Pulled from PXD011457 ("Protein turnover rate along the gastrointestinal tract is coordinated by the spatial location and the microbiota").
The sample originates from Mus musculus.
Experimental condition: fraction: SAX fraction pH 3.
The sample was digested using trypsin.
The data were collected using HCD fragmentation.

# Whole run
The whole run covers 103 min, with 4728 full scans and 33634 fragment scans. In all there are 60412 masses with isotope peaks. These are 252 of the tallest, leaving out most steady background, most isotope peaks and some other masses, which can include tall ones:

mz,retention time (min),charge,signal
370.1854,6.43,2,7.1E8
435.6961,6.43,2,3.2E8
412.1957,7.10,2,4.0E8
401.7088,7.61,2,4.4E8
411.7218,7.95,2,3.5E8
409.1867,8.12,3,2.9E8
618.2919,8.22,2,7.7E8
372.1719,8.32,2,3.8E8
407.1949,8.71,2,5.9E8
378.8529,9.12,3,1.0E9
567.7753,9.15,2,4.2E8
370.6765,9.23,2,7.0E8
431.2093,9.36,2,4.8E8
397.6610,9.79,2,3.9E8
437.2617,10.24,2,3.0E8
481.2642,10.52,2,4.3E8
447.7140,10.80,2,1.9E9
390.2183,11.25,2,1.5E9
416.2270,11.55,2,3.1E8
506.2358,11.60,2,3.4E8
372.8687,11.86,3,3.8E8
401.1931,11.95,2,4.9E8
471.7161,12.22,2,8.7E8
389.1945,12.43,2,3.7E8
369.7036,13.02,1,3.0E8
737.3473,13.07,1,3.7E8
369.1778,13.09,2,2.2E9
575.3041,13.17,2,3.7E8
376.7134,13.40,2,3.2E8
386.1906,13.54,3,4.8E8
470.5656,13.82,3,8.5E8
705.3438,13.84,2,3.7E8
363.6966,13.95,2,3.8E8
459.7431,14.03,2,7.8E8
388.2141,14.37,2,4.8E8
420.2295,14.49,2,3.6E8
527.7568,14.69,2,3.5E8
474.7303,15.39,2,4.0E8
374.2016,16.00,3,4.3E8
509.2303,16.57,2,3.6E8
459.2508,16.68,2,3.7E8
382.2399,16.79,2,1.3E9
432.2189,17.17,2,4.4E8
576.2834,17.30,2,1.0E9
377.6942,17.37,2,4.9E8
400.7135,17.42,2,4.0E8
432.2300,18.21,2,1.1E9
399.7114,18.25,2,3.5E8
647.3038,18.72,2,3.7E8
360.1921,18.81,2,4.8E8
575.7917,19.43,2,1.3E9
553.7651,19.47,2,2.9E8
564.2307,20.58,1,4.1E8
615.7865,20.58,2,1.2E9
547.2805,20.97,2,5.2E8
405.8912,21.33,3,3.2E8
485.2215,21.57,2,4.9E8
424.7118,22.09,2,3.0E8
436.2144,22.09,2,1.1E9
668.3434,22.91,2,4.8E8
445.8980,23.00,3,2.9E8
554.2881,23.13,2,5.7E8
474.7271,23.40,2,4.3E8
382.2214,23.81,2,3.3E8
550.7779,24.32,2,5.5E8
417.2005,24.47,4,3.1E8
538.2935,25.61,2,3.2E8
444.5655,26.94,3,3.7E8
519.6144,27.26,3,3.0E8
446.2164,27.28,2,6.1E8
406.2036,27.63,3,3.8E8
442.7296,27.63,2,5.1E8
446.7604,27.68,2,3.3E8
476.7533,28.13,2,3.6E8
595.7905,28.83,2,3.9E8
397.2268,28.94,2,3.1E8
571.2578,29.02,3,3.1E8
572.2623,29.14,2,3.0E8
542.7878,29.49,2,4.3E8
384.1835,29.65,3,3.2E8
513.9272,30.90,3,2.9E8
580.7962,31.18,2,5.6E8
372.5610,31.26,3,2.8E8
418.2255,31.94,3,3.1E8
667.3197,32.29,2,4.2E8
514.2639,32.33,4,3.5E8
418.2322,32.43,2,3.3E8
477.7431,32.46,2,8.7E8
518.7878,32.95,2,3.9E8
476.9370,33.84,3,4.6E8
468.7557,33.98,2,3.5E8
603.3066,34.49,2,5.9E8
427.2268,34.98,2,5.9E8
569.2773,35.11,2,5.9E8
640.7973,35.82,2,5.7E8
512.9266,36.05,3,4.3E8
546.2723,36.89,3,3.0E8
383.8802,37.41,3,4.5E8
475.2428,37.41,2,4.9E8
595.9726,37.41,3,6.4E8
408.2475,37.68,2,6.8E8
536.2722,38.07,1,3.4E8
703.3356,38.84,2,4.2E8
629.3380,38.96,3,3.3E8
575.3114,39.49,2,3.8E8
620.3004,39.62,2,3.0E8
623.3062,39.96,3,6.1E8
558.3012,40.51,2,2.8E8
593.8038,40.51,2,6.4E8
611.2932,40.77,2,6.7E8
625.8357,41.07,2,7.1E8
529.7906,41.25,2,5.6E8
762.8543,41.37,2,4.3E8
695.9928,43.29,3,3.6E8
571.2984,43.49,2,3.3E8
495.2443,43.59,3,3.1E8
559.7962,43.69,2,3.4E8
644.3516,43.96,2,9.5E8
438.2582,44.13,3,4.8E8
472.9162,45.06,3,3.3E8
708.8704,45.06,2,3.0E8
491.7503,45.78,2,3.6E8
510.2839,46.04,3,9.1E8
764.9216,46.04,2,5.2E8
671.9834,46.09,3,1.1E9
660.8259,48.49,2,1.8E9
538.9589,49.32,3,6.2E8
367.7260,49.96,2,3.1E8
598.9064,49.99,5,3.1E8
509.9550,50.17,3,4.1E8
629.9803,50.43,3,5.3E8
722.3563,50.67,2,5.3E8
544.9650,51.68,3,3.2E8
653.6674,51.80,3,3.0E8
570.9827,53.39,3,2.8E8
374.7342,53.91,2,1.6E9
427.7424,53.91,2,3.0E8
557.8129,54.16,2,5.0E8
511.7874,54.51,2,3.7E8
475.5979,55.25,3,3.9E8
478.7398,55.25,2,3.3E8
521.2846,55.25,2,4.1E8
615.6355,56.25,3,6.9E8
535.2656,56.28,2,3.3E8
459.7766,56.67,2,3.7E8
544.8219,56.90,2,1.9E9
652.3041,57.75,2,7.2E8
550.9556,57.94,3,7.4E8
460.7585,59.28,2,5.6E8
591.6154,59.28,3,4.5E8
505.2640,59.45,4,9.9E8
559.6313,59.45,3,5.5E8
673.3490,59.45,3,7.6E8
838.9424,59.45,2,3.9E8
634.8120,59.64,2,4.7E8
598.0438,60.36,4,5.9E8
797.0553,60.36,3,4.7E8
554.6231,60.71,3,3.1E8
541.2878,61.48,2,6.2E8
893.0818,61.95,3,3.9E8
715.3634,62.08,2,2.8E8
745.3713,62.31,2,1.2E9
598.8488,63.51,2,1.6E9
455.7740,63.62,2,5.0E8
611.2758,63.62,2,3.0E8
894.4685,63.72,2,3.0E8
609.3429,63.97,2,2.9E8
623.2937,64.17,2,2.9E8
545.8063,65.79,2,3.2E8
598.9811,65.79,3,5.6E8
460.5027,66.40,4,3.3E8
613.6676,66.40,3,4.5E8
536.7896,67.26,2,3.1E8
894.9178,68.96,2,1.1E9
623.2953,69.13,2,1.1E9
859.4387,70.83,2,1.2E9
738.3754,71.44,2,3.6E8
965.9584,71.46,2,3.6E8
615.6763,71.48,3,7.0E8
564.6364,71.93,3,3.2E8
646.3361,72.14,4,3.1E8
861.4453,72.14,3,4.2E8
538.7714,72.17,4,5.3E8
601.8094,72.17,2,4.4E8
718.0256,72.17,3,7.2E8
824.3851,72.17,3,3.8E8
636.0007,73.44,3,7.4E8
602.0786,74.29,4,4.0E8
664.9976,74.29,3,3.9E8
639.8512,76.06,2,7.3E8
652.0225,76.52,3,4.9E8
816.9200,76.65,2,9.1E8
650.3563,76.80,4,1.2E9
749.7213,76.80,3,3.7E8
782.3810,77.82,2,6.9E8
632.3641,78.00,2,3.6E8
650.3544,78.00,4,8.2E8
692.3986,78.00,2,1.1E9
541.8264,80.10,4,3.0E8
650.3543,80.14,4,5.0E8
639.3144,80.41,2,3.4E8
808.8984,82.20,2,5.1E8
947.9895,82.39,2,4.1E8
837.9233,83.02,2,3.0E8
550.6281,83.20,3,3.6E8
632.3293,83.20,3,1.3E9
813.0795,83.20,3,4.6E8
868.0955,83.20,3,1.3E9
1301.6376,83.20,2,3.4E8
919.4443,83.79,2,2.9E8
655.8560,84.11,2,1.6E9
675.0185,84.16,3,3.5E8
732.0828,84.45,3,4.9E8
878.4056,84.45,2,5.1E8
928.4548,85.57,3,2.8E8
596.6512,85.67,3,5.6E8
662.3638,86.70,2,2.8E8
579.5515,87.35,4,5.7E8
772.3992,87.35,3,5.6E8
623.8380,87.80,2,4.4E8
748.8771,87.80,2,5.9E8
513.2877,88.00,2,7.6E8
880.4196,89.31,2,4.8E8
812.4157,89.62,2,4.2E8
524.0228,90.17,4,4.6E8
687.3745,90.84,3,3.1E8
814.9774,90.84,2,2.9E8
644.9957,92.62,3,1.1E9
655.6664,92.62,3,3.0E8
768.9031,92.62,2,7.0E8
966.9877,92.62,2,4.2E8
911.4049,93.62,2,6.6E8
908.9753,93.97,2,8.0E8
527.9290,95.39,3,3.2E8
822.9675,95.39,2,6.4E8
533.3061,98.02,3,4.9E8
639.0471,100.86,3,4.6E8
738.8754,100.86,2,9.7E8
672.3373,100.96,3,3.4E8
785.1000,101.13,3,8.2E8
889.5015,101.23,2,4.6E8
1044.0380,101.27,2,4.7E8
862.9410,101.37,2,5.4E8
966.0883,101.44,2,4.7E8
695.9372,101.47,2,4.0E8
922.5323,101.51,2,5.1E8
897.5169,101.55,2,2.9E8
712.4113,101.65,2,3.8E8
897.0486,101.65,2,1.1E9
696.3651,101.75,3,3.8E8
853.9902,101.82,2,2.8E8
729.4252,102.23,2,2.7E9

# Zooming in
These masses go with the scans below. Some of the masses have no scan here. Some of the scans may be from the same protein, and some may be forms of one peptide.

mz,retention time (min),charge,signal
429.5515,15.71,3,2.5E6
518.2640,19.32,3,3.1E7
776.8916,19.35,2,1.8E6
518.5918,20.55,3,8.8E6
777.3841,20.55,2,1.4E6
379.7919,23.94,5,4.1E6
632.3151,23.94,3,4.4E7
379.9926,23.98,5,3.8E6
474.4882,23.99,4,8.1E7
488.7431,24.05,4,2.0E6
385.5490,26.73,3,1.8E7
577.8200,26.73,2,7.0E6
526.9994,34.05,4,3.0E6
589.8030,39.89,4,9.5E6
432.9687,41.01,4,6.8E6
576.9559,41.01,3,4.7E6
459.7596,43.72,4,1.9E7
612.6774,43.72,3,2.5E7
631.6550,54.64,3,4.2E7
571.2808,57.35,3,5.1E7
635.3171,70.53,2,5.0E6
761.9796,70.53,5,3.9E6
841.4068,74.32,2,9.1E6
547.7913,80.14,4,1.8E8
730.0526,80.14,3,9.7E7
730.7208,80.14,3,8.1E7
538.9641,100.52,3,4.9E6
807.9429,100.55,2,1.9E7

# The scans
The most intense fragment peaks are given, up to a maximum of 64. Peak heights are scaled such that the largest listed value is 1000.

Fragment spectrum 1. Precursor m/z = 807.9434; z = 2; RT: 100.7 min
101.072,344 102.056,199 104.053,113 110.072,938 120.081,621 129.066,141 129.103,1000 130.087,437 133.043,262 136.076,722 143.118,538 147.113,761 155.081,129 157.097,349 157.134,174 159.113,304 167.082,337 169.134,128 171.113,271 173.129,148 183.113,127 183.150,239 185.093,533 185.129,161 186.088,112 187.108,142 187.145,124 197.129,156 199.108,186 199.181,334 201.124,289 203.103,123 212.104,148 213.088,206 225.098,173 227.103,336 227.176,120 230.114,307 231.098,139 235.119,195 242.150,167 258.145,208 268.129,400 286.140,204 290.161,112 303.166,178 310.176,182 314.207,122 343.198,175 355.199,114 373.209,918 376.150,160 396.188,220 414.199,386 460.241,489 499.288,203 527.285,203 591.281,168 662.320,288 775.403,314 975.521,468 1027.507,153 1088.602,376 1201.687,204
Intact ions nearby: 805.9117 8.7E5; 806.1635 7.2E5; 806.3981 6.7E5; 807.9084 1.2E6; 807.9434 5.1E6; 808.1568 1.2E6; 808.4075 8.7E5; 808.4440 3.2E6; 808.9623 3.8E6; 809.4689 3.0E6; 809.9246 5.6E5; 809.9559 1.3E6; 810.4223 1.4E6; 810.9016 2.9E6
Candidate: PSTQLLSLLAMSPEK (prob. 99%)
What each peak is: 101.072 [imm(Q)] | 102.056 [imm(E)] | 104.053 [imm(M)] | 129.103 [y1-H2O] | 130.087 [y1-NH3] | 147.113 [y1] | 157.097 [a2] | 157.134 [int LA-CO] | 167.082 [b2-H2O] | 173.129 [int LS-CO] | 183.113 [int LS-H2O] | 185.093 [b2] | 185.129 [int LA] | 199.108 [int PE-CO] | 199.181 [int LL-CO] | 201.124 [int LS] | 212.104 [int TQ-H2O] | 227.103 [int PE] | 227.176 [int LL] | 230.114 [int TQ] | 242.150 [int QL] | 258.145 [a3] | 268.129 [b3-H2O] | 286.140 [b3] | 314.207 [int LLS] | 343.198 [int TQL] | 355.199 [y3-H2O] | 373.209 [y3] | 396.188 [b4-H2O] | 414.199 [b4] | 460.241 [y4] | 499.288 [a5] | 527.285 [b5] | 591.281 [y5] | 662.320 [y6] | 775.403 [y7] | 975.521 [y9] | 1088.602 [y10] | 1201.687 [y11]

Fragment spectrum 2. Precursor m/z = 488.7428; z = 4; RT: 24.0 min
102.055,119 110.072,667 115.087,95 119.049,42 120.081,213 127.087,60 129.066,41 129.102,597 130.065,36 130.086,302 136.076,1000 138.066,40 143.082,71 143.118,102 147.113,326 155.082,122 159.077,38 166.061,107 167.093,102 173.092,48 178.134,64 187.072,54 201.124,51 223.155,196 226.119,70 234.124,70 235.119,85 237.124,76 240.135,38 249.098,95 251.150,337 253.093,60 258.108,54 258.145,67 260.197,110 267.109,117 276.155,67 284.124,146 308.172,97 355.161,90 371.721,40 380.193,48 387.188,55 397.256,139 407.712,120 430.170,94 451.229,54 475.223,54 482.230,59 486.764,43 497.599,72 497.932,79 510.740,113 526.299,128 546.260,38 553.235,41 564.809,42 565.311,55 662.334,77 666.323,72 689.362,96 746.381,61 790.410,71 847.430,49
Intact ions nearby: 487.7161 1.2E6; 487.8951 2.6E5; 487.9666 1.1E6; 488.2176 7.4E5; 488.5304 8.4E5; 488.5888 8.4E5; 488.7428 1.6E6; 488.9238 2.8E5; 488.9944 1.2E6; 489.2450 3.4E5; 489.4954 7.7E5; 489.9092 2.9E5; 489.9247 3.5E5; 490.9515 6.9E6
Candidate: LHDK(+57.02)DPGEAAATYEHIK (prob. 30%) or LHD(+57.02)KDPGEAAATYEHIK (prob. 15%) or LHDKD(+57.02)PGEAAATYEHIK (prob. 15%) or (+57.02)-LHDKDPGEAAATYEHIK (prob. 5%)
What each peak is under the best match: 102.055 [imm(E)] | 110.072 [imm(H)] | 115.087 [int AA-CO] | 127.087 [int PG-CO] | 129.102 [y1-H2O] | 130.086 [y1-NH3] | 136.076 [imm(Y)] | 143.082 [int AA] | 147.113 [y1] | 155.082 [int PG] | 159.077 [int GE-CO] | 173.092 [int AT] | 187.072 [int GE] | 223.155 [a2] | 249.098 [int EH-H2O] | 251.150 [b2] | 253.093 [int HD] | 258.108 [int GEA] | 260.197 [y2] | 267.109 [int EH] | 284.124 [int PGE] | 355.161 [int PGEA] | 380.193 [int EHI] | 397.256 [y3] | 430.170 [int YEH] | 475.223 [b8++] | 510.740 [b9++] | 526.299 [y4] | 546.260 [b10++] | 553.235 [int HDK(+57.02)D] | 666.323 [b5] | 689.362 [y5] | 790.410 [y6]

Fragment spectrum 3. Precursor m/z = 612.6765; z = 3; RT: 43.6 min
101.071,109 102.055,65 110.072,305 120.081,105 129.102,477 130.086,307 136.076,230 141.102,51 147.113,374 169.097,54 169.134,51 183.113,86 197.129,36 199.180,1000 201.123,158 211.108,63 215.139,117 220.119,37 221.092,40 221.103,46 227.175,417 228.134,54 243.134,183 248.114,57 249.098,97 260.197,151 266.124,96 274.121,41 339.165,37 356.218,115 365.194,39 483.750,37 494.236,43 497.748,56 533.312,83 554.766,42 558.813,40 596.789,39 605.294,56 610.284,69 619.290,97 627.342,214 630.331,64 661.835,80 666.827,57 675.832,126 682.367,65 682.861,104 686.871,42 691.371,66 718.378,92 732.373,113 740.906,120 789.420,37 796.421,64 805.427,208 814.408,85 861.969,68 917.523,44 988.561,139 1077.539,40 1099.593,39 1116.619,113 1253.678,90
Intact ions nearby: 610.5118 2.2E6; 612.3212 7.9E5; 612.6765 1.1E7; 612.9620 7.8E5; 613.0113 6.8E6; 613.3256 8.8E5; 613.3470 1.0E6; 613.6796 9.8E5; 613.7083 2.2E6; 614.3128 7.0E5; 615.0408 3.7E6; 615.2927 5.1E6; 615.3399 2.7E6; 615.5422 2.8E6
Candidate: LLEVQHQALRDC(+57.02)LIK (prob. 99%)
What each peak is: 101.071 [imm(Q)] | 102.055 [imm(E)] | 110.072 [imm(H)] | 129.102 [y1-H2O] | 130.086 [y1-NH3] | 147.113 [y1] | 199.180 [a2] | 215.139 [int LE-CO] | 227.175 [b2] | 228.134 [int VQ] | 243.134 [int LE] | 260.197 [y2] | 266.124 [int QH] | 274.121 [int C(+57.02)L] | 356.218 [b3] | 365.194 [int VQH] | 494.236 [int EVQH] | 533.312 [y4] | 558.813 [y9++] | 627.342 [y10++] | 630.331 [y5-H2O] | 682.367 [y11-H2O++] | 682.861 [y11-NH3++] | 691.371 [y11++] | 732.373 [b12++] | 740.906 [y12++] | 796.421 [y13-H2O++] | 805.427 [y13++] | 861.969 [y14++] | 917.523 [y7] | 988.561 [y8] | 1099.593 [y9-NH3] | 1116.619 [y9] | 1253.678 [y10]

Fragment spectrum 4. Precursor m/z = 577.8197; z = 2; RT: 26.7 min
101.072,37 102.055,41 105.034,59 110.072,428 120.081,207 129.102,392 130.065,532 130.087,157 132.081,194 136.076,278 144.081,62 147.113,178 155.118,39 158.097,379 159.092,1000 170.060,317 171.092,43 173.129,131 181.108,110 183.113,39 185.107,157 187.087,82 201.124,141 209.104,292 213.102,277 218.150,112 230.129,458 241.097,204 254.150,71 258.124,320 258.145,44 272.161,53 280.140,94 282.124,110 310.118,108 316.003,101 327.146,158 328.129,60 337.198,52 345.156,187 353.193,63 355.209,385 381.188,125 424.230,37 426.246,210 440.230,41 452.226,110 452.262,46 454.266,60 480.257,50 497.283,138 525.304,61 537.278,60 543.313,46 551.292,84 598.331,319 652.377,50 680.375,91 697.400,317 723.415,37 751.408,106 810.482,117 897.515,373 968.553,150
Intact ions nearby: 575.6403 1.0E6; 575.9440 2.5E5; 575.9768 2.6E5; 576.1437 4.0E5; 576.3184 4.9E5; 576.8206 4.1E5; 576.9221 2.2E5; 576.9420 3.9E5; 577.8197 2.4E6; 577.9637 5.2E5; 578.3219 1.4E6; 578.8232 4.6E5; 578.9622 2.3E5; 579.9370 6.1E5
Candidate: WASLVTAAHAK (prob. 99%)
What each peak is: 110.072 [imm(H)] | 129.102 [y1-H2O] | 130.087 [y1-NH3] | 147.113 [y1] | 159.092 [imm(W)] | 181.108 [int AH-CO] | 201.124 [y2-NH3] | 209.104 [int AH] | 218.150 [y2] | 230.129 [a2] | 254.150 [int ASL-H2O] | 258.124 [b2] | 272.161 [int ASL] | 280.140 [int AAH] | 327.146 [b3-H2O] | 337.198 [y3-H2O] | 345.156 [b3] | 355.209 [y3] | 381.188 [int TAAH] | 426.246 [y4] | 440.230 [b4-H2O] | 480.257 [y5-NH3] | 497.283 [y5] | 598.331 [y6] | 680.375 [y7-NH3] | 697.400 [y7] | 810.482 [y8] | 897.515 [y9] | 968.553 [y10]

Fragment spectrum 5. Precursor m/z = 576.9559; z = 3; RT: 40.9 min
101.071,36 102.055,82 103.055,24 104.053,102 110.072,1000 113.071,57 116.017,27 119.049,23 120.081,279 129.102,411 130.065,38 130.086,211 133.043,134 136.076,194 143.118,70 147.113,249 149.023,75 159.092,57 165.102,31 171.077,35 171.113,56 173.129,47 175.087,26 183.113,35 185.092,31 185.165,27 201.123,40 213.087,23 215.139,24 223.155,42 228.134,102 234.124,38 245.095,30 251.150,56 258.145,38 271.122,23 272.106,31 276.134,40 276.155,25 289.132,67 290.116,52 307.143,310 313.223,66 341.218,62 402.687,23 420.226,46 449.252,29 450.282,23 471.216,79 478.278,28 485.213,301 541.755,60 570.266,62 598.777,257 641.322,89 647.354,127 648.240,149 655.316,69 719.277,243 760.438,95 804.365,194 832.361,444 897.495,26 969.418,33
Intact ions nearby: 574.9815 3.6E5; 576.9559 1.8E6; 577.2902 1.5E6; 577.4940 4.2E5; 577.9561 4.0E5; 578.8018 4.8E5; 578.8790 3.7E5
Candidate: C(+57.02)SREDAIHLGGLIC(+57.02)K (prob. 99%)
What each peak is: 102.055 [imm(E)] | 110.072 [imm(H)] | 129.102 [y1-H2O] | 130.086 [y1-NH3] | 133.043 [a1] | 143.118 [int LG-CO] | 147.113 [y1] | 171.113 [int LG] | 223.155 [int IH-CO] | 228.134 [int LGG] | 251.150 [int IH] | 289.132 [y2-H2O] | 290.116 [y2-NH3] | 307.143 [y2] | 341.218 [int LGGL] | 420.226 [y3] | 449.252 [y8++] | 485.213 [b8++] | 541.755 [b9++] | 570.266 [b10++] | 598.777 [b11++] | 647.354 [y6] | 648.240 [b5] | 655.316 [b12++] | 719.277 [b6] | 760.438 [y7] | 804.365 [a7] | 832.361 [b7] | 897.495 [y8] | 969.418 [b8]

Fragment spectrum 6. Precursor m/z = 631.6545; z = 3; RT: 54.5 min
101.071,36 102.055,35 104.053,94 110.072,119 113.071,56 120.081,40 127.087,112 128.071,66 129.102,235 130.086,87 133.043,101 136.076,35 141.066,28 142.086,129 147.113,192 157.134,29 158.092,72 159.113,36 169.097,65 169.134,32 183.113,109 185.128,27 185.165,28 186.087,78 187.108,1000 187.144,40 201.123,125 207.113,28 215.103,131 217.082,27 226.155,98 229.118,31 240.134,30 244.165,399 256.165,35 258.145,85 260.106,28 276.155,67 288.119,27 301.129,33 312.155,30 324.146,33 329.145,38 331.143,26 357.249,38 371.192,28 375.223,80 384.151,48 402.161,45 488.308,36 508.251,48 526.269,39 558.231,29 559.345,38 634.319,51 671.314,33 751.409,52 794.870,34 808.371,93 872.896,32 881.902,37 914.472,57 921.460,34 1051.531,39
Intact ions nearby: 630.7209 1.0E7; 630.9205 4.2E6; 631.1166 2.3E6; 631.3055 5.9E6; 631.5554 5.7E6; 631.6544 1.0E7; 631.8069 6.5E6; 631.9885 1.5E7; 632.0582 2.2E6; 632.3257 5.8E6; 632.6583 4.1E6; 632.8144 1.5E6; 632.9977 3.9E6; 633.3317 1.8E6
Candidate: DVNADTILHYHQELPK (prob. 99%)
What each peak is: 101.071 [imm(Q)] | 102.055 [imm(E)] | 110.072 [imm(H)] | 129.102 [y1-H2O] | 130.086 [y1-NH3] | 136.076 [imm(Y)] | 147.113 [y1] | 158.092 [int NA-CO] | 186.087 [int NA] | 187.108 [a2] | 215.103 [b2] | 217.082 [int DT] | 226.155 [y2-H2O] | 244.165 [y2] | 288.119 [int ADT] | 301.129 [int HY] | 329.145 [b3] | 357.249 [y3] | 371.192 [int QEL] | 402.161 [int NADT] | 508.251 [int HQEL] | 526.269 [y8++] | 558.231 [int YHQE] | 751.409 [y6] | 914.472 [y7] | 1051.531 [y8]

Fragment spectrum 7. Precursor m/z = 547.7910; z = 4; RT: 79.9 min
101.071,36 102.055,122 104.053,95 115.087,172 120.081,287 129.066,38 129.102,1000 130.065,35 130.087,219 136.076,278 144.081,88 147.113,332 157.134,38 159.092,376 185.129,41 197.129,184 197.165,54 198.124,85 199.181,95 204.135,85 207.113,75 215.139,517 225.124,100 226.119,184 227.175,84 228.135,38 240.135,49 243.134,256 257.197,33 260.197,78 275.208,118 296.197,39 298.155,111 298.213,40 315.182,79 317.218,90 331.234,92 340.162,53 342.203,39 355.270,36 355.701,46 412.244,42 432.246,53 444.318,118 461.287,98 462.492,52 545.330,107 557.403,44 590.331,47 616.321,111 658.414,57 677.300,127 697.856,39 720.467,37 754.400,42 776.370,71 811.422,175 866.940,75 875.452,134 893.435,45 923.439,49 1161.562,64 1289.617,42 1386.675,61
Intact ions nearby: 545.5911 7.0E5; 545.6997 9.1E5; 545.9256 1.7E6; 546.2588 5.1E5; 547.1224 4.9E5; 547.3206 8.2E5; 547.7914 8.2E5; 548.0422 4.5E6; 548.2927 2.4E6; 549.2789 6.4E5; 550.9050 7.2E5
Candidate: ELVPQNLTRLMSSEEWKK (prob. 99%)
What each peak is: 101.071 [imm(Q)] | 102.055 [a1] | 104.053 [imm(M)] | 129.102 [y1-H2O] | 130.087 [y1-NH3] | 147.113 [y1] | 159.092 [imm(W)] | 215.139 [a2] | 225.124 [b2-H2O] | 243.134 [b2] | 257.197 [y2-H2O] | 275.208 [y2] | 340.162 [int PQN] | 342.203 [b3] | 461.287 [y3] | 462.492 [y15++++] | 590.331 [y4] | 616.321 [y15+++] | 697.856 [y11++] | 754.400 [y12++] | 811.422 [y13++] | 866.940 [y14-NH3++] | 875.452 [y14++] | 893.435 [y7]

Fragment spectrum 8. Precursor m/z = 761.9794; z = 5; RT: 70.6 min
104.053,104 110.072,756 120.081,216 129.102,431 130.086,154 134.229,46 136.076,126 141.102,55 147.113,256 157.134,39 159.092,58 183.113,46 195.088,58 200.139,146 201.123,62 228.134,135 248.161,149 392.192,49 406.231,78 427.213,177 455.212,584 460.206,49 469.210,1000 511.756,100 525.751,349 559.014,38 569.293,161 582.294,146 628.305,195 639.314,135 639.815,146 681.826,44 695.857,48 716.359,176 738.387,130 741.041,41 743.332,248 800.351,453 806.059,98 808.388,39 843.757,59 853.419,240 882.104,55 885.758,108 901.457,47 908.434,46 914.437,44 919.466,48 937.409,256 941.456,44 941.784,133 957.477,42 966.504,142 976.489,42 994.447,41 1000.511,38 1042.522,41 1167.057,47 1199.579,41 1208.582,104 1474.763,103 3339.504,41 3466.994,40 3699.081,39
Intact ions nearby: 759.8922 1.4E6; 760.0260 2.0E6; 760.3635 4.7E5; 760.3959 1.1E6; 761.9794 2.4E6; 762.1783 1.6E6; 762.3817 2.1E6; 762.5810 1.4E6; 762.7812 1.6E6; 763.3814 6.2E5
Candidate: ERNIDDGHIININSMC(+57.02)GHRVPPQSVIHFYSATK (prob. 99%)
What each peak is: 104.053 [imm(M)] | 110.072 [imm(H)] | 120.081 [imm(F)] | 129.102 [y1-H2O] | 130.086 [y1-NH3] | 136.076 [imm(Y)] | 147.113 [y1] | 195.088 [int GH] | 200.139 [int NI-CO] | 228.134 [int NI] | 248.161 [y2] | 406.231 [y4] | 427.213 [y7++] | 460.206 [b8-H2O++] | 469.210 [b8++] | 525.751 [b9++] | 569.293 [y5] | 582.294 [b10++] | 628.305 [b5] | 639.314 [b11++] | 639.815 [b11++ isotope] | 695.857 [b12++] | 716.359 [y6] | 743.332 [b6] | 800.351 [b7] | 806.059 [y21+++] | 843.757 [y22+++] | 853.419 [y7] | 914.437 [b24+++] | 919.466 [y24+++] | 937.409 [b8] | 966.504 [y8] | 1042.522 [y18++] | 1199.579 [y21-H2O++] | 1208.582 [y21++] | 1474.763 [y13]

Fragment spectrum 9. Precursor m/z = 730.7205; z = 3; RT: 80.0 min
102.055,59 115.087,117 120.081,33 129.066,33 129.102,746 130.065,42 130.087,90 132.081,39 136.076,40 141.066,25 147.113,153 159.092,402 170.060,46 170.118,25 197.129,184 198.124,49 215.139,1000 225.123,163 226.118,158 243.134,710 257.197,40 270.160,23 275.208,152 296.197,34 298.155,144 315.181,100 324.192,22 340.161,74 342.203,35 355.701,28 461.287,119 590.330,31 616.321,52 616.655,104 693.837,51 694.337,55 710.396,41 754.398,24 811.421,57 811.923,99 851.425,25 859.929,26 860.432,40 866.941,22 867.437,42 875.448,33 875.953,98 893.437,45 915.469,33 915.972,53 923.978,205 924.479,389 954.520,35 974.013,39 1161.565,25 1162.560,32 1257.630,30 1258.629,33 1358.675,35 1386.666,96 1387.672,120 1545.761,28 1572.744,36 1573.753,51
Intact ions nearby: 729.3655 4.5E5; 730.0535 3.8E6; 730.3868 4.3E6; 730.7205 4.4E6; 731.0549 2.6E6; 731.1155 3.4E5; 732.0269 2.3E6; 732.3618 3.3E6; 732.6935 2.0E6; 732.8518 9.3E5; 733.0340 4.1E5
Candidate: ELVPQNLTRLMSSEEWKK via the M+2 peak (prob. 98%)
What each peak is: 102.055 [a1] | 129.102 [y1-H2O] | 130.087 [y1-NH3] | 147.113 [y1] | 159.092 [imm(W)] | 197.129 [int VP] | 198.124 [int PQ-CO] | 215.139 [a2] | 225.123 [b2-H2O] | 226.118 [int PQ] | 243.134 [b2] | 257.197 [y2-H2O] | 275.208 [y2] | 315.181 [int WK] | 324.192 [b3-H2O] | 340.161 [int PQN] | 342.203 [b3] | 461.287 [y3] | 590.330 [y4] | 616.321 [y15+++] | 616.655 [y15+++ isotope] | 710.396 [int PQNLTR] | 754.398 [y12++] | 811.421 [y13++] | 811.923 [y13++ isotope] | 866.941 [y14-NH3++] | 867.437 [y14-NH3++ isotope] | 875.448 [y14++] | 875.953 [y14++ isotope] | 893.437 [y7] | 915.469 [y15-NH3++] | 915.972 [y15-NH3++ isotope] | 923.978 [y15++] | 924.479 [y15++ isotope]

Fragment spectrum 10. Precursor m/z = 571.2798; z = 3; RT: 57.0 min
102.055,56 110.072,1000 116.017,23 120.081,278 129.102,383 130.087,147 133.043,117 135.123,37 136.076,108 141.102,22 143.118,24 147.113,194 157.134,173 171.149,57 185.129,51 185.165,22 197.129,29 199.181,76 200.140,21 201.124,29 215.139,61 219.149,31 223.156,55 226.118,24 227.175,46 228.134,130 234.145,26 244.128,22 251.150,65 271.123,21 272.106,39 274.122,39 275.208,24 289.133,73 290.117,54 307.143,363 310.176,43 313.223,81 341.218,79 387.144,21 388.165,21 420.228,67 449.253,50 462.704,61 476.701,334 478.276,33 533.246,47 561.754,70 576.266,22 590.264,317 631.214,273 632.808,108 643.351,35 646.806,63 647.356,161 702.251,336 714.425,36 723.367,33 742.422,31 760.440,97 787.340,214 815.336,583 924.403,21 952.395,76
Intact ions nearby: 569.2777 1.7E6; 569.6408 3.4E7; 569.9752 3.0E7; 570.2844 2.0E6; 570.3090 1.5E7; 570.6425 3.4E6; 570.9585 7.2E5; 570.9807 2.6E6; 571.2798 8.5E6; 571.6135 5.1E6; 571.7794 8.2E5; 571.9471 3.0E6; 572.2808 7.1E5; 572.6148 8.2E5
Relative to scan 5, the neutral mass is about 17.03 Da lighter. Shared peaks include that scan's y1, y2, y3, y6, y7 and y8++. Shifted by that mass, divided by the ion's charge: that scan's b5 to 631.214, b6 to 702.251, b7 to 815.336, b8 to 952.395, b8++ to 476.701.
Candidate: C(+39.99)SREDAIHLGGLIC(+57.02)K (prob. 70%)
What each peak is: 102.055 [imm(E)] | 110.072 [imm(H)] | 116.017 [a1] | 129.102 [y1-H2O] | 130.087 [y1-NH3] | 133.043 [imm(C(cam))] | 147.113 [y1] | 157.134 [int AI-CO] | 185.129 [int AI] | 199.181 [int LI-CO] | 223.156 [int IH-CO] | 227.175 [int LI] | 228.134 [int LGG] | 251.150 [int IH] | 274.122 [int IC(+57.02)] | 289.133 [y2-H2O] | 290.117 [y2-NH3] | 307.143 [y2] | 341.218 [int LGGL] | 387.144 [b3] | 420.228 [y3] | 449.253 [y8++] | 476.701 [b8++] | 533.246 [b9++] | 561.754 [b10++] | 590.264 [b11++] | 631.214 [b5] | 646.806 [b12++] | 647.356 [y6] | 702.251 [b6] | 760.440 [y7] | 787.340 [a7] | 815.336 [b7] | 924.403 [a8] | 952.395 [b8]

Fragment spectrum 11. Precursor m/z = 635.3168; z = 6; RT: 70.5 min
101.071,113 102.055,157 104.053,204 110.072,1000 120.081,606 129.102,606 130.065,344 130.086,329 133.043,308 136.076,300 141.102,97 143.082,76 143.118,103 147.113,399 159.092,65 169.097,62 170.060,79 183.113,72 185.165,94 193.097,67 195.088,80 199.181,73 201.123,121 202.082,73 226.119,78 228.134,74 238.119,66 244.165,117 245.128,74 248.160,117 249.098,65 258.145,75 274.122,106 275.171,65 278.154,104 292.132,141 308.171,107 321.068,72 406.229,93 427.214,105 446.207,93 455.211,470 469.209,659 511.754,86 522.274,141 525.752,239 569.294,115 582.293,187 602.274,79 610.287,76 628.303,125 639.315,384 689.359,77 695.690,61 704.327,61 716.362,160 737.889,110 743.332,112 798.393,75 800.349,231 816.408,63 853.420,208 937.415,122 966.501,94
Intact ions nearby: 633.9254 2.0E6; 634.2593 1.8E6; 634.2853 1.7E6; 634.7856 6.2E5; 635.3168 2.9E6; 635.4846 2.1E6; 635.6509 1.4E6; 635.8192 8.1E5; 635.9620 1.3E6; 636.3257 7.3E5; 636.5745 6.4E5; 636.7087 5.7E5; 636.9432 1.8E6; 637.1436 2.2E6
Candidate: ERNIDDGHIININSMC(+57.02)GHRVPPQSVIHFYSATK via the M+1 peak (prob. 90%) or ERNIDDGHIININ(+0.98)SMC(+57.02)GHRVPPQSVIHFYSATK (prob. 5%)
What each peak is under the best match: 101.071 [imm(Q)] | 102.055 [a1] | 104.053 [imm(M)] | 110.072 [imm(H)] | 120.081 [imm(F)] | 129.102 [y1-H2O] | 130.086 [y1-NH3] | 133.043 [imm(C(cam))] | 136.076 [imm(Y)] | 147.113 [y1] | 195.088 [int GH] | 202.082 [int NS] | 226.119 [int PQ] | 228.134 [int NI] | 248.160 [y2] | 308.171 [int GHI] | 406.229 [y4] | 427.214 [y7++] | 446.207 [int INSM] | 469.209 [b8++] | 525.752 [b9++] | 569.294 [y5] | 582.293 [b10++] | 628.303 [b5] | 639.315 [b11++] | 689.359 [y12++] | 716.362 [y6] | 737.889 [y13++] | 743.332 [b6] | 800.349 [b7] | 853.420 [y7] | 937.415 [b8] | 966.501 [y8]

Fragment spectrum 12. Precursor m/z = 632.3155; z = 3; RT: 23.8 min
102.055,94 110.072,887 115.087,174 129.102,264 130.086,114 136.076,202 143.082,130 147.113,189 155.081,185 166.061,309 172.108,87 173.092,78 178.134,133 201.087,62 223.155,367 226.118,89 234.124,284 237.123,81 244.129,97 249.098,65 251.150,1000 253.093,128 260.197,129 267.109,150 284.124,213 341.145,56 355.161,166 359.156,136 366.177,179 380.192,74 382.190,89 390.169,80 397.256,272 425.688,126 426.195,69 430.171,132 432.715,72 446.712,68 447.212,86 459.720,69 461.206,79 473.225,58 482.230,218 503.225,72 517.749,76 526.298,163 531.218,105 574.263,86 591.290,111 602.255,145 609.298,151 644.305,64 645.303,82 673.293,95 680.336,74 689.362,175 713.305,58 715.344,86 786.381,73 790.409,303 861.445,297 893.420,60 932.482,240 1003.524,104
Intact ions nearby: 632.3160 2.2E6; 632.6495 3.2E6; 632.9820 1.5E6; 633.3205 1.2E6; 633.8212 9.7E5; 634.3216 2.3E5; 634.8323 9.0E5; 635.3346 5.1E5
Candidate: LHDKDPGEAAATYEHIK (prob. 99%)
What each peak is: 102.055 [imm(E)] | 110.072 [imm(H)] | 115.087 [int AA-CO] | 129.102 [y1-H2O] | 130.086 [y1-NH3] | 136.076 [imm(Y)] | 143.082 [int AA] | 147.113 [y1] | 155.081 [int PG] | 173.092 [int AT] | 201.087 [int EA] | 223.155 [a2] | 244.129 [int DK] | 249.098 [int EH-H2O] | 251.150 [b2] | 253.093 [int HD] | 260.197 [y2] | 267.109 [int EH] | 284.124 [int PGE] | 355.161 [int PGEA] | 359.156 [int DKD] | 366.177 [b3] | 380.192 [int EHI] | 382.190 [b7++] | 397.256 [y3] | 426.195 [int PGEAA] | 430.171 [int YEH] | 446.712 [b8++] | 473.225 [b9-H2O++] | 482.230 [b9++] | 517.749 [b10++] | 526.298 [y4] | 531.218 [int TYEH] | 591.290 [b5-H2O] | 609.298 [b5] | 689.362 [y5] | 790.409 [y6] | 861.445 [y7] | 932.482 [y8] | 1003.524 [y9]

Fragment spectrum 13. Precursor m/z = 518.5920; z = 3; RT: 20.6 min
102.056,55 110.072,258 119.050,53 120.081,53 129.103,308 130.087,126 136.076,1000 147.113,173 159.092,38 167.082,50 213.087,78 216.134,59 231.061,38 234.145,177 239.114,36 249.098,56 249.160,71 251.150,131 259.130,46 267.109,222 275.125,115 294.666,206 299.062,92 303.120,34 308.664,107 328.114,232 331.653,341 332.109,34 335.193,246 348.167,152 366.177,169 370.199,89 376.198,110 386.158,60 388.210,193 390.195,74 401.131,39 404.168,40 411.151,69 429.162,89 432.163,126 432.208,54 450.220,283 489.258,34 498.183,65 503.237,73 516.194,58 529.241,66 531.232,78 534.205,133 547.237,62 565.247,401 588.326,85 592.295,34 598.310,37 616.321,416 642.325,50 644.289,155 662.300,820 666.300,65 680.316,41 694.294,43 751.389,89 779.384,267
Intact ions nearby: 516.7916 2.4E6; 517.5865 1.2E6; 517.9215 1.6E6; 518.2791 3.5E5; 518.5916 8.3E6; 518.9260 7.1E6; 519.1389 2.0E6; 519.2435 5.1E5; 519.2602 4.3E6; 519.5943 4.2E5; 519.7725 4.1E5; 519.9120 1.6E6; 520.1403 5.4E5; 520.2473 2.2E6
Candidate: LHHEVYLPN(+0.98)DTSK (prob. 99%)
What each peak is: 102.056 [imm(E)] | 110.072 [imm(H)] | 129.103 [y1-H2O] | 130.087 [y1-NH3] | 136.076 [imm(Y)] | 147.113 [y1] | 159.092 [y3-H2O++] | 213.087 [int PN(+0.98)] | 216.134 [y2-H2O] | 231.061 [int N(+0.98)D] | 234.145 [y2] | 239.114 [int HE-CO] | 249.098 [int HE-H2O] | 251.150 [b2] | 259.130 [b4++] | 267.109 [int HE] | 275.125 [int HH] | 308.664 [b5++] | 328.114 [int PN(+0.98)D] | 331.653 [y6++] | 332.109 [int N(+0.98)DT] | 335.193 [y3] | 348.167 [int HEV-H2O] | 366.177 [int HEV] | 370.199 [b3-H2O] | 386.158 [int HHE-H2O] | 388.210 [b3] | 390.195 [b6++] | 404.168 [int HHE] | 429.162 [int PN(+0.98)DT] | 432.208 [y4-H2O] | 450.220 [y4] | 503.237 [int HHEV] | 516.194 [int PN(+0.98)DTS] | 529.241 [int HEVY] | 547.237 [y5-H2O] | 565.247 [y5] | 588.326 [a5] | 598.310 [b5-H2O] | 616.321 [b5] | 644.289 [y6-H2O] | 662.300 [y6] | 751.389 [a6] | 779.384 [b6]

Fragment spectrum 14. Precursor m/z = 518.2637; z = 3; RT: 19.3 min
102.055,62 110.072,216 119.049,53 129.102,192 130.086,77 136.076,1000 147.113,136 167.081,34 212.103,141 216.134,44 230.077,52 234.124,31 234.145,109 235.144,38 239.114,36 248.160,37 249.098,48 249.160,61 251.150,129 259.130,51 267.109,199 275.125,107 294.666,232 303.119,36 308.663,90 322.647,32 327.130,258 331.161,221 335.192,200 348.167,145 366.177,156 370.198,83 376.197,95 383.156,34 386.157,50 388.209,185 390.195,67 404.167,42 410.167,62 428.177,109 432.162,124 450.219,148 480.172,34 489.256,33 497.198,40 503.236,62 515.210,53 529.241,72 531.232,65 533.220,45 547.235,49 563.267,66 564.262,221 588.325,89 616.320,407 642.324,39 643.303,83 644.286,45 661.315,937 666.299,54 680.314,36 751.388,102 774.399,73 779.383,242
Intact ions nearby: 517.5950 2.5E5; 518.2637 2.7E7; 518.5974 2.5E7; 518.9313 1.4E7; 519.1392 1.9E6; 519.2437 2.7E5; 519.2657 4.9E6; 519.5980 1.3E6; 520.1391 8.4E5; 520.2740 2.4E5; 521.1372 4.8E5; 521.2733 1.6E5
Compared with scan 13, the neutral mass is about 0.98 Da lighter. Shared peaks include that scan's b5, b5++, b6, b6++, y1, y2, y3 and y4. Moved by the same mass, divided by the ion's charge: that scan's y5 to 564.262, y6 to 661.315, y6++ to 331.161.
Candidate: LHHEVYLPNDTSK (prob. 99%)
What each peak is: 102.055 [imm(E)] | 110.072 [imm(H)] | 129.102 [y1-H2O] | 130.086 [y1-NH3] | 136.076 [imm(Y)] | 147.113 [y1] | 212.103 [int PN] | 216.134 [y2-H2O] | 230.077 [int ND] | 234.145 [y2] | 239.114 [int HE-CO] | 249.098 [int HE-H2O] | 251.150 [b2] | 259.130 [b4++] | 267.109 [int HE] | 275.125 [int HH] | 308.663 [b5++] | 322.647 [y6-NH3++] | 327.130 [int PND] | 331.161 [y6++] | 335.192 [y3] | 348.167 [int HEV-H2O] | 366.177 [int HEV] | 370.198 [b3-H2O] | 386.157 [int HHE-H2O] | 388.209 [b3] | 390.195 [b6++] | 404.167 [int HHE] | 428.177 [int PNDT] | 450.219 [y4] | 503.236 [int HHEV] | 515.210 [int PNDTS] | 529.241 [int HEVY] | 547.235 [y5-NH3] | 564.262 [y5] | 588.325 [a5] | 616.320 [b5] | 643.303 [y6-H2O] | 644.286 [y6-NH3] | 661.315 [y6] | 751.388 [a6] | 774.399 [y7] | 779.383 [b6]

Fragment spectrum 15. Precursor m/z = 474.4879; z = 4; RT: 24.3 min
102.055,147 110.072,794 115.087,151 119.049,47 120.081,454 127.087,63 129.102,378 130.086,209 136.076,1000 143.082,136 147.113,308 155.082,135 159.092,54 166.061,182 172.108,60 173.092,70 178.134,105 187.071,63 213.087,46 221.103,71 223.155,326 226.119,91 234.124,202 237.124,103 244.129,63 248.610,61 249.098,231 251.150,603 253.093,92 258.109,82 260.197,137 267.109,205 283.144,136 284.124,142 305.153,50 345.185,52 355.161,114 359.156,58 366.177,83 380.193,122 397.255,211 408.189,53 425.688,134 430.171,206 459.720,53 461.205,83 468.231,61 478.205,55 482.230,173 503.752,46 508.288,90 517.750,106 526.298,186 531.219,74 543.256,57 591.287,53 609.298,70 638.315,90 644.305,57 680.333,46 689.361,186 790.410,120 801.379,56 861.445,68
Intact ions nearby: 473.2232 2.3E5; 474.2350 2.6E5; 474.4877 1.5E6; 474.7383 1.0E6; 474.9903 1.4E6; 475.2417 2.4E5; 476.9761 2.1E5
Same neutral mass as scan 12, at another charge. Shared peaks include that scan's b10++, y1, y2, y3, y4, y5, y6 and y7.
Candidate: LHDKDPGEAAATYEHIK (prob. 99%)
What each peak is: 102.055 [imm(E)] | 110.072 [imm(H)] | 115.087 [int AA-CO] | 127.087 [int PG-CO] | 129.102 [y1-H2O] | 130.086 [y1-NH3] | 136.076 [imm(Y)] | 143.082 [int AA] | 147.113 [y1] | 155.082 [int PG] | 173.092 [int AT] | 187.071 [int GE] | 213.087 [int DP] | 223.155 [a2] | 244.129 [int DK] | 249.098 [int EH-H2O] | 251.150 [b2] | 253.093 [int HD] | 258.109 [int GEA] | 260.197 [y2] | 267.109 [int EH] | 284.124 [int PGE] | 305.153 [b5++] | 345.185 [y5++] | 355.161 [int PGEA] | 359.156 [int DKD] | 366.177 [b3] | 380.193 [int EHI] | 397.255 [y3] | 430.171 [int YEH] | 482.230 [b9++] | 508.288 [y4-H2O] | 517.750 [b10++] | 526.298 [y4] | 531.219 [int TYEH] | 543.256 [int YEHI] | 591.287 [b5-H2O] | 609.298 [b5] | 689.361 [y5] | 790.410 [y6] | 861.445 [y7]

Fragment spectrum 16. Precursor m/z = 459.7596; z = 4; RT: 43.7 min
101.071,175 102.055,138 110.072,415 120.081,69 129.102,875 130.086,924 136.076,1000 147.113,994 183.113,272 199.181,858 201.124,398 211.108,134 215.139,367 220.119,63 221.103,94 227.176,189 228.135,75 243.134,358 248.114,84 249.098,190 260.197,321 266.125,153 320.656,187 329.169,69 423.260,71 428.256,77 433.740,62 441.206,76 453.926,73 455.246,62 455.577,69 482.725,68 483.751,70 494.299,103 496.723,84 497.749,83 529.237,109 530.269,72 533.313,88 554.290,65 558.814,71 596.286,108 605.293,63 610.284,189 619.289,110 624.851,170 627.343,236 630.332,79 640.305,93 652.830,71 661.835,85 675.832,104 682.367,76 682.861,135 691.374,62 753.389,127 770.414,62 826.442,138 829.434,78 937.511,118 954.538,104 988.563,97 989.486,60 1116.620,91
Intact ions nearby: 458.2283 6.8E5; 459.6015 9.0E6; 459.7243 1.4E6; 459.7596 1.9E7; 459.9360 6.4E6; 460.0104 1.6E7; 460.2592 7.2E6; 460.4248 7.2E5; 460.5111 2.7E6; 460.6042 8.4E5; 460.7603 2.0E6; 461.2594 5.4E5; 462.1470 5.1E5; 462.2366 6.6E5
The same neutral mass as scan 3, in a different charge state and at about the same time. Recurring here: that scan's y1, y2, y4, y8, y9, y9++, y10++ and y11++.
Candidate: LLEVQHQALRDC(+57.02)LIK (prob. 99%)
What each peak is: 101.071 [imm(Q)] | 102.055 [imm(E)] | 110.072 [imm(H)] | 129.102 [y1-H2O] | 130.086 [y1-NH3] | 147.113 [y1] | 199.181 [a2] | 227.176 [b2] | 260.197 [y2] | 533.313 [y4] | 558.814 [y9++] | 627.343 [y10++] | 630.332 [y5-H2O] | 682.367 [y11-H2O++] | 682.861 [y11-NH3++] | 691.374 [y11++] | 988.563 [y8] | 1116.620 [y9]
Probable co-eluting peptide: KGERADLIAYLK (3+, m/z 459.60): 423.260 [y3] | 494.299 [y4] | 770.414 [b7] | 954.538 [b9]

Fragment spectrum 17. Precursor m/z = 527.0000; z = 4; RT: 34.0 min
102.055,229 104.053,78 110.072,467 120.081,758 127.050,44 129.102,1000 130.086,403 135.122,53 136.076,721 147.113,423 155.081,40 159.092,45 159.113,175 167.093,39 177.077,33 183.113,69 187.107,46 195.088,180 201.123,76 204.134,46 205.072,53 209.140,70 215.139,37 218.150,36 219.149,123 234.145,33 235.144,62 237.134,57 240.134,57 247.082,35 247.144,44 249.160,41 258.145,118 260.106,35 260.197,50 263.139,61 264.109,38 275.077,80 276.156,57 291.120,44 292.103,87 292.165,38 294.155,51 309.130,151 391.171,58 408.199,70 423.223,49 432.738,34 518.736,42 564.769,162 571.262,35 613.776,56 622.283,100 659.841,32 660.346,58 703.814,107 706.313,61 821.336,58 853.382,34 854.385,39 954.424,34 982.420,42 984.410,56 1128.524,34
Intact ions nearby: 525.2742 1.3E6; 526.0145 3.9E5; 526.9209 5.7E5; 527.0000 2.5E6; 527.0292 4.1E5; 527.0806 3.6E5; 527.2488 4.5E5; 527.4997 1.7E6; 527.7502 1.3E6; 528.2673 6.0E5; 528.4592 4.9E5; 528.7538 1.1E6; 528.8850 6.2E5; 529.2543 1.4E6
Candidate: NGHVYKYDGFRESEFEK (prob. 99%)
What each peak is: 102.055 [imm(E)] | 110.072 [imm(H)] | 120.081 [imm(F)] | 129.102 [y1-H2O] | 130.086 [y1-NH3] | 136.076 [imm(Y)] | 147.113 [y1] | 167.093 [int GH-CO] | 195.088 [int GH] | 209.140 [int HV-CO] | 235.144 [int VY-CO] | 237.134 [int HV] | 258.145 [y2-H2O] | 263.139 [int VY] | 276.156 [y2] | 291.120 [b3-H2O] | 292.103 [b3-NH3] | 292.165 [int YK] | 294.155 [int GHV] | 309.130 [b3] | 391.171 [b4-NH3] | 408.199 [b4] | 423.223 [y3] | 564.769 [y9++] | 571.262 [b5] | 622.283 [y10++] | 703.814 [y11++] | 1128.524 [y9]

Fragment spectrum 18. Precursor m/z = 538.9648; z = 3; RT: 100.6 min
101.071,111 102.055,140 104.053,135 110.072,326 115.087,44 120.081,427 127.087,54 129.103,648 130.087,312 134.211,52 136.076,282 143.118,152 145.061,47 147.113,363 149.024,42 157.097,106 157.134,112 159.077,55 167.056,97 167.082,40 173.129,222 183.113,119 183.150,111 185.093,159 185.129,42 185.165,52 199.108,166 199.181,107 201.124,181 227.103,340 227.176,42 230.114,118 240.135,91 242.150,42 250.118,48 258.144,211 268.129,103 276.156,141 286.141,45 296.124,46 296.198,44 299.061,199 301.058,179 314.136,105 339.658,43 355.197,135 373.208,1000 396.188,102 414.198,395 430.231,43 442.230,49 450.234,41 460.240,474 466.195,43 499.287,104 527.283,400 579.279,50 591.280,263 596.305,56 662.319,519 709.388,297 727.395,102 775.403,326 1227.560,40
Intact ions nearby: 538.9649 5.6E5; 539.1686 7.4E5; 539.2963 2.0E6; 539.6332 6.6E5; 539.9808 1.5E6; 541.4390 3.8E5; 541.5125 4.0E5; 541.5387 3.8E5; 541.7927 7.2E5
Same neutral mass as scan 1, at another charge and at about the same time. The peaks in common include scan 1's b4, b5, y1, y3, y4, y5, y6 and y7.
Candidate: PSTQLLSLLAMSPEK (prob. 99%)
What each peak is: 101.071 [imm(Q)] | 102.055 [imm(E)] | 104.053 [imm(M)] | 129.103 [y1-H2O] | 130.087 [y1-NH3] | 147.113 [y1] | 157.097 [a2] | 157.134 [int LA-CO] | 167.082 [b2-H2O] | 173.129 [int LS-CO] | 183.113 [int LS-H2O] | 185.093 [b2] | 185.129 [int LA] | 199.108 [int PE-CO] | 199.181 [int LL-CO] | 201.124 [int LS] | 227.103 [int PE] | 227.176 [int LL] | 230.114 [int TQ] | 242.150 [int QL] | 258.144 [a3] | 268.129 [b3-H2O] | 276.156 [y2] | 286.141 [b3] | 296.124 [int SPE-H2O] | 314.136 [int SPE] | 355.197 [y3-H2O] | 373.208 [y3] | 396.188 [b4-H2O] | 414.198 [b4] | 430.231 [int STQL] | 442.230 [y4-H2O] | 460.240 [y4] | 499.287 [a5] | 527.283 [b5] | 591.280 [y5] | 662.319 [y6] | 709.388 [b7-H2O] | 727.395 [b7] | 775.403 [y7]

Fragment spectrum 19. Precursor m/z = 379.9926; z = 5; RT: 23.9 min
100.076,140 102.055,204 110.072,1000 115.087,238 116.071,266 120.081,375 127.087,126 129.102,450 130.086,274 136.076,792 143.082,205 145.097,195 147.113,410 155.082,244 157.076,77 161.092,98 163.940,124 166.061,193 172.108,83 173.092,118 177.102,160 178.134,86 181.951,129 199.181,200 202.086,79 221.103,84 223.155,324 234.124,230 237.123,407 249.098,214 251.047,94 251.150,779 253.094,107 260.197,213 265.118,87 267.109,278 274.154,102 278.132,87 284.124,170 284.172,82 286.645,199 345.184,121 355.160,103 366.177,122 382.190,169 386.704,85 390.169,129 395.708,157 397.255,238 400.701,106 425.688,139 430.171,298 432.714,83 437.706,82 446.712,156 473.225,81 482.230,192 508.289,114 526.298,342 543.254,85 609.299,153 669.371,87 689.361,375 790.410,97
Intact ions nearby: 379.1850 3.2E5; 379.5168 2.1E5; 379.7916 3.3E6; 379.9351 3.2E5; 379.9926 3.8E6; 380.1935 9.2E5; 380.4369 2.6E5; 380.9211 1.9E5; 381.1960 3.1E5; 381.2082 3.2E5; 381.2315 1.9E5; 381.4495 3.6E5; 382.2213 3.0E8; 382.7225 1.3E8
Candidate: LHDKDPGEAAATYEHIK via the M+1 peak (prob. 99%)
What each peak is: 102.055 [imm(E)] | 110.072 [imm(H)] | 115.087 [int AA-CO] | 127.087 [int PG-CO] | 129.102 [y1-H2O] | 130.086 [y1-NH3] | 136.076 [imm(Y)] | 143.082 [int AA] | 145.097 [int AT-CO] | 147.113 [y1] | 155.082 [int PG] | 173.092 [int AT] | 223.155 [a2] | 237.123 [int TY-CO] | 249.098 [int EH-H2O] | 251.150 [b2] | 253.094 [int HD] | 260.197 [y2] | 265.118 [int TY] | 267.109 [int EH] | 284.124 [int PGE] | 345.184 [y5++] | 355.160 [int PGEA] | 366.177 [b3] | 382.190 [b7++] | 386.704 [y6-H2O++] | 395.708 [y6++] | 397.255 [y3] | 430.171 [int YEH] | 437.706 [b8-H2O++] | 446.712 [b8++] | 473.225 [b9-H2O++] | 482.230 [b9++] | 508.289 [y4-H2O] | 526.298 [y4] | 543.254 [int YEHI] | 609.299 [b5] | 689.361 [y5] | 790.410 [y6]

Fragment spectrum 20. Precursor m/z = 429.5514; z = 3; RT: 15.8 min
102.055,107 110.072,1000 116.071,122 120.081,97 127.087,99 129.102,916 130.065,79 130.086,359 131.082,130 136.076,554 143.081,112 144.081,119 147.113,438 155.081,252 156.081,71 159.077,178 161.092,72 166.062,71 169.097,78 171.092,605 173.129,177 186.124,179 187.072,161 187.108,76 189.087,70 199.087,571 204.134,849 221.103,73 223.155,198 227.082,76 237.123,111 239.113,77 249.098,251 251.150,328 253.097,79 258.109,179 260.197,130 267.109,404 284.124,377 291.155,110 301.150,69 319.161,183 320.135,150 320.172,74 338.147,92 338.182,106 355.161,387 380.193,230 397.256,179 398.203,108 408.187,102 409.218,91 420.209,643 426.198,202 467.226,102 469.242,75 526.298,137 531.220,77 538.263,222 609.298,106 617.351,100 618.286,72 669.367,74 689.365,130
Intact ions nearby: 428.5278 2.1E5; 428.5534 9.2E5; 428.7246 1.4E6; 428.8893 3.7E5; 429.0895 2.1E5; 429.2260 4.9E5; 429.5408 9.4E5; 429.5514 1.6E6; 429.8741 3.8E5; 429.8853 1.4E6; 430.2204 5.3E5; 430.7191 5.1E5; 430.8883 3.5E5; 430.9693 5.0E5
Relative to scan 15, this peptide measures about 608.29 Da lighter. Recurring here: scan 15's y1, y2, y3, y4 and y5.
Candidate: PGEAAATYEHIK (prob. 99%)
What each peak is: 102.055 [imm(E)] | 110.072 [imm(H)] | 127.087 [a2] | 129.102 [y1-H2O] | 130.086 [y1-NH3] | 136.076 [imm(Y)] | 147.113 [y1] | 155.081 [b2] | 258.109 [int GEA] | 260.197 [y2] | 284.124 [b3] | 355.161 [b4] | 380.193 [int EHI] | 397.256 [y3] | 398.203 [a5] | 408.187 [b5-H2O] | 426.198 [b5] | 526.298 [y4] | 531.220 [int TYEH] | 689.365 [y5]

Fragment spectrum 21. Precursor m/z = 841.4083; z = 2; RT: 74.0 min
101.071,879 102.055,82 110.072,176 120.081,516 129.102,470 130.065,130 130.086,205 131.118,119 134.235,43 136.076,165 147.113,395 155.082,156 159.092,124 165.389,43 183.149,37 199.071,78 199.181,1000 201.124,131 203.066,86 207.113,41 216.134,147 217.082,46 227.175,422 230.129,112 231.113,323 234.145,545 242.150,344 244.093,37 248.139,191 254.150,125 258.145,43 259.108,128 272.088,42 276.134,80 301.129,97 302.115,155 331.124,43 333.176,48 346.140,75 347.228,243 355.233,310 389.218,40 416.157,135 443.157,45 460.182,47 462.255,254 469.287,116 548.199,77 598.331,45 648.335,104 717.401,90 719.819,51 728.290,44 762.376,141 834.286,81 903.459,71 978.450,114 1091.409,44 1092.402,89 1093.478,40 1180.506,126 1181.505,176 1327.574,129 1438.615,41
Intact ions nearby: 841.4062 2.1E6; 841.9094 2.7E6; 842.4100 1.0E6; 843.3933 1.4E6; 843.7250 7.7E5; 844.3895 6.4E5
Candidate: ILQFSDSENWDISK (prob. 99%)
What each peak is: 101.071 [imm(Q)] | 102.055 [imm(E)] | 120.081 [imm(F)] | 129.102 [y1-H2O] | 130.086 [y1-NH3] | 147.113 [y1] | 159.092 [imm(W)] | 199.071 [int SE-H2O] | 199.181 [a2] | 201.124 [int IS] | 203.066 [int SD] | 216.134 [y2-H2O] | 217.082 [int SE] | 227.175 [b2] | 234.145 [y2] | 242.150 [int LQ] | 244.093 [int EN] | 248.139 [int QF-CO] | 276.134 [int QF] | 301.129 [int NW] | 302.115 [int WD] | 331.124 [int SEN] | 347.228 [y3] | 355.233 [b3] | 389.218 [int LQF] | 416.157 [int NWD] | 462.255 [y4] | 648.335 [y5] | 762.376 [y6] | 978.450 [y8] | 1093.478 [y9] | 1180.506 [y10] | 1181.505 [y10 isotope] | 1327.574 [y11] | 1438.615 [y12-NH3]

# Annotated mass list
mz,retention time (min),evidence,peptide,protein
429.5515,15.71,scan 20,PGEAAATYEHIK,Dhrs11
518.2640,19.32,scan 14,LHHEVYLPNDTSK,Myo7b
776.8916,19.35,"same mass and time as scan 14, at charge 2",LHHEVYLPNDTSK,Myo7b
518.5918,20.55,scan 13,LHHEVYLPN(+0.98)DTSK,Myo7b
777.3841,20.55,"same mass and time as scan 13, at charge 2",LHHEVYLPN(+0.98)DTSK,Myo7b
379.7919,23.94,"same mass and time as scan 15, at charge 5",LHDKDPGEAAATYEHIK,Dhrs11
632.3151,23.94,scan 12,LHDKDPGEAAATYEHIK,Dhrs11
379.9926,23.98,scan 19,LHDKDPGEAAATYEHIK via the M+1 peak,Dhrs11
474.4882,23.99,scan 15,LHDKDPGEAAATYEHIK,Dhrs11
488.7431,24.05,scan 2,LHDK(+57.02)DPGEAAATYEHIK (only a guess),"Dhrs11, if the peptide is right"
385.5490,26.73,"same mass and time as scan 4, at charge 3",WASLVTAAHAK,Myo7b
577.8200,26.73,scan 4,WASLVTAAHAK,Myo7b
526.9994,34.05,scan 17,NGHVYKYDGFRESEFEK,Ssrp1
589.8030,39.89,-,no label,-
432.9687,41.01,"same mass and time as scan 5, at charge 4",C(+57.02)SREDAIHLGGLIC(+57.02)K,Myo7b
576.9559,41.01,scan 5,C(+57.02)SREDAIHLGGLIC(+57.02)K,Myo7b
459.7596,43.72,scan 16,LLEVQHQALRDC(+57.02)LIK,Myo7b
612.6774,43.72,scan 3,LLEVQHQALRDC(+57.02)LIK,Myo7b
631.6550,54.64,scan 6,DVNADTILHYHQELPK,Myo7b
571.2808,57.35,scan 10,C(+39.99)SREDAIHLGGLIC(+57.02)K (uncertain),"Myo7b, if the peptide is right"
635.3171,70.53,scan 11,ERNIDDGHIININSMC(+57.02)GHRVPPQSVIHFYSATK via the M+1 peak,Dhrs11
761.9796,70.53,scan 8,ERNIDDGHIININSMC(+57.02)GHRVPPQSVIHFYSATK,Dhrs11
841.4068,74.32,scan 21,ILQFSDSENWDISK,Myo7b
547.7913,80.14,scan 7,ELVPQNLTRLMSSEEWKK,Myo7b
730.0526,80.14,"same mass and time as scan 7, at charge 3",ELVPQNLTRLMSSEEWKK,Myo7b
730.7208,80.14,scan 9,ELVPQNLTRLMSSEEWKK via the M+2 peak,Myo7b
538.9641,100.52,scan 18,PSTQLLSLLAMSPEK,Myo7b
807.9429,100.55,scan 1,PSTQLLSLLAMSPEK,Myo7b

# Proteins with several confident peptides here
- Scans 1, 3, 4, 5, 6, 7, 9, 13, 14, 16, 18 and 21: 8 peptides of Unconventional myosin-VIIb (Myo7b, Q99MZ6). These scans cover residues 307-320, 358-372, 1366-1376, 1568-1582, 1796-1808, 1900-1915, 1923-1937 and 1956-1973 of its 2113 residues. Scan 10 may belong here too.
- Scans 8, 11, 12, 15, 19 and 20: 3 peptides of Dehydrogenase/reductase SDR family member 11 (Dhrs11, Q3U0B3). These scans cover residues 138-170 and 209-225 of its 260 residues. Scan 2 may belong here too.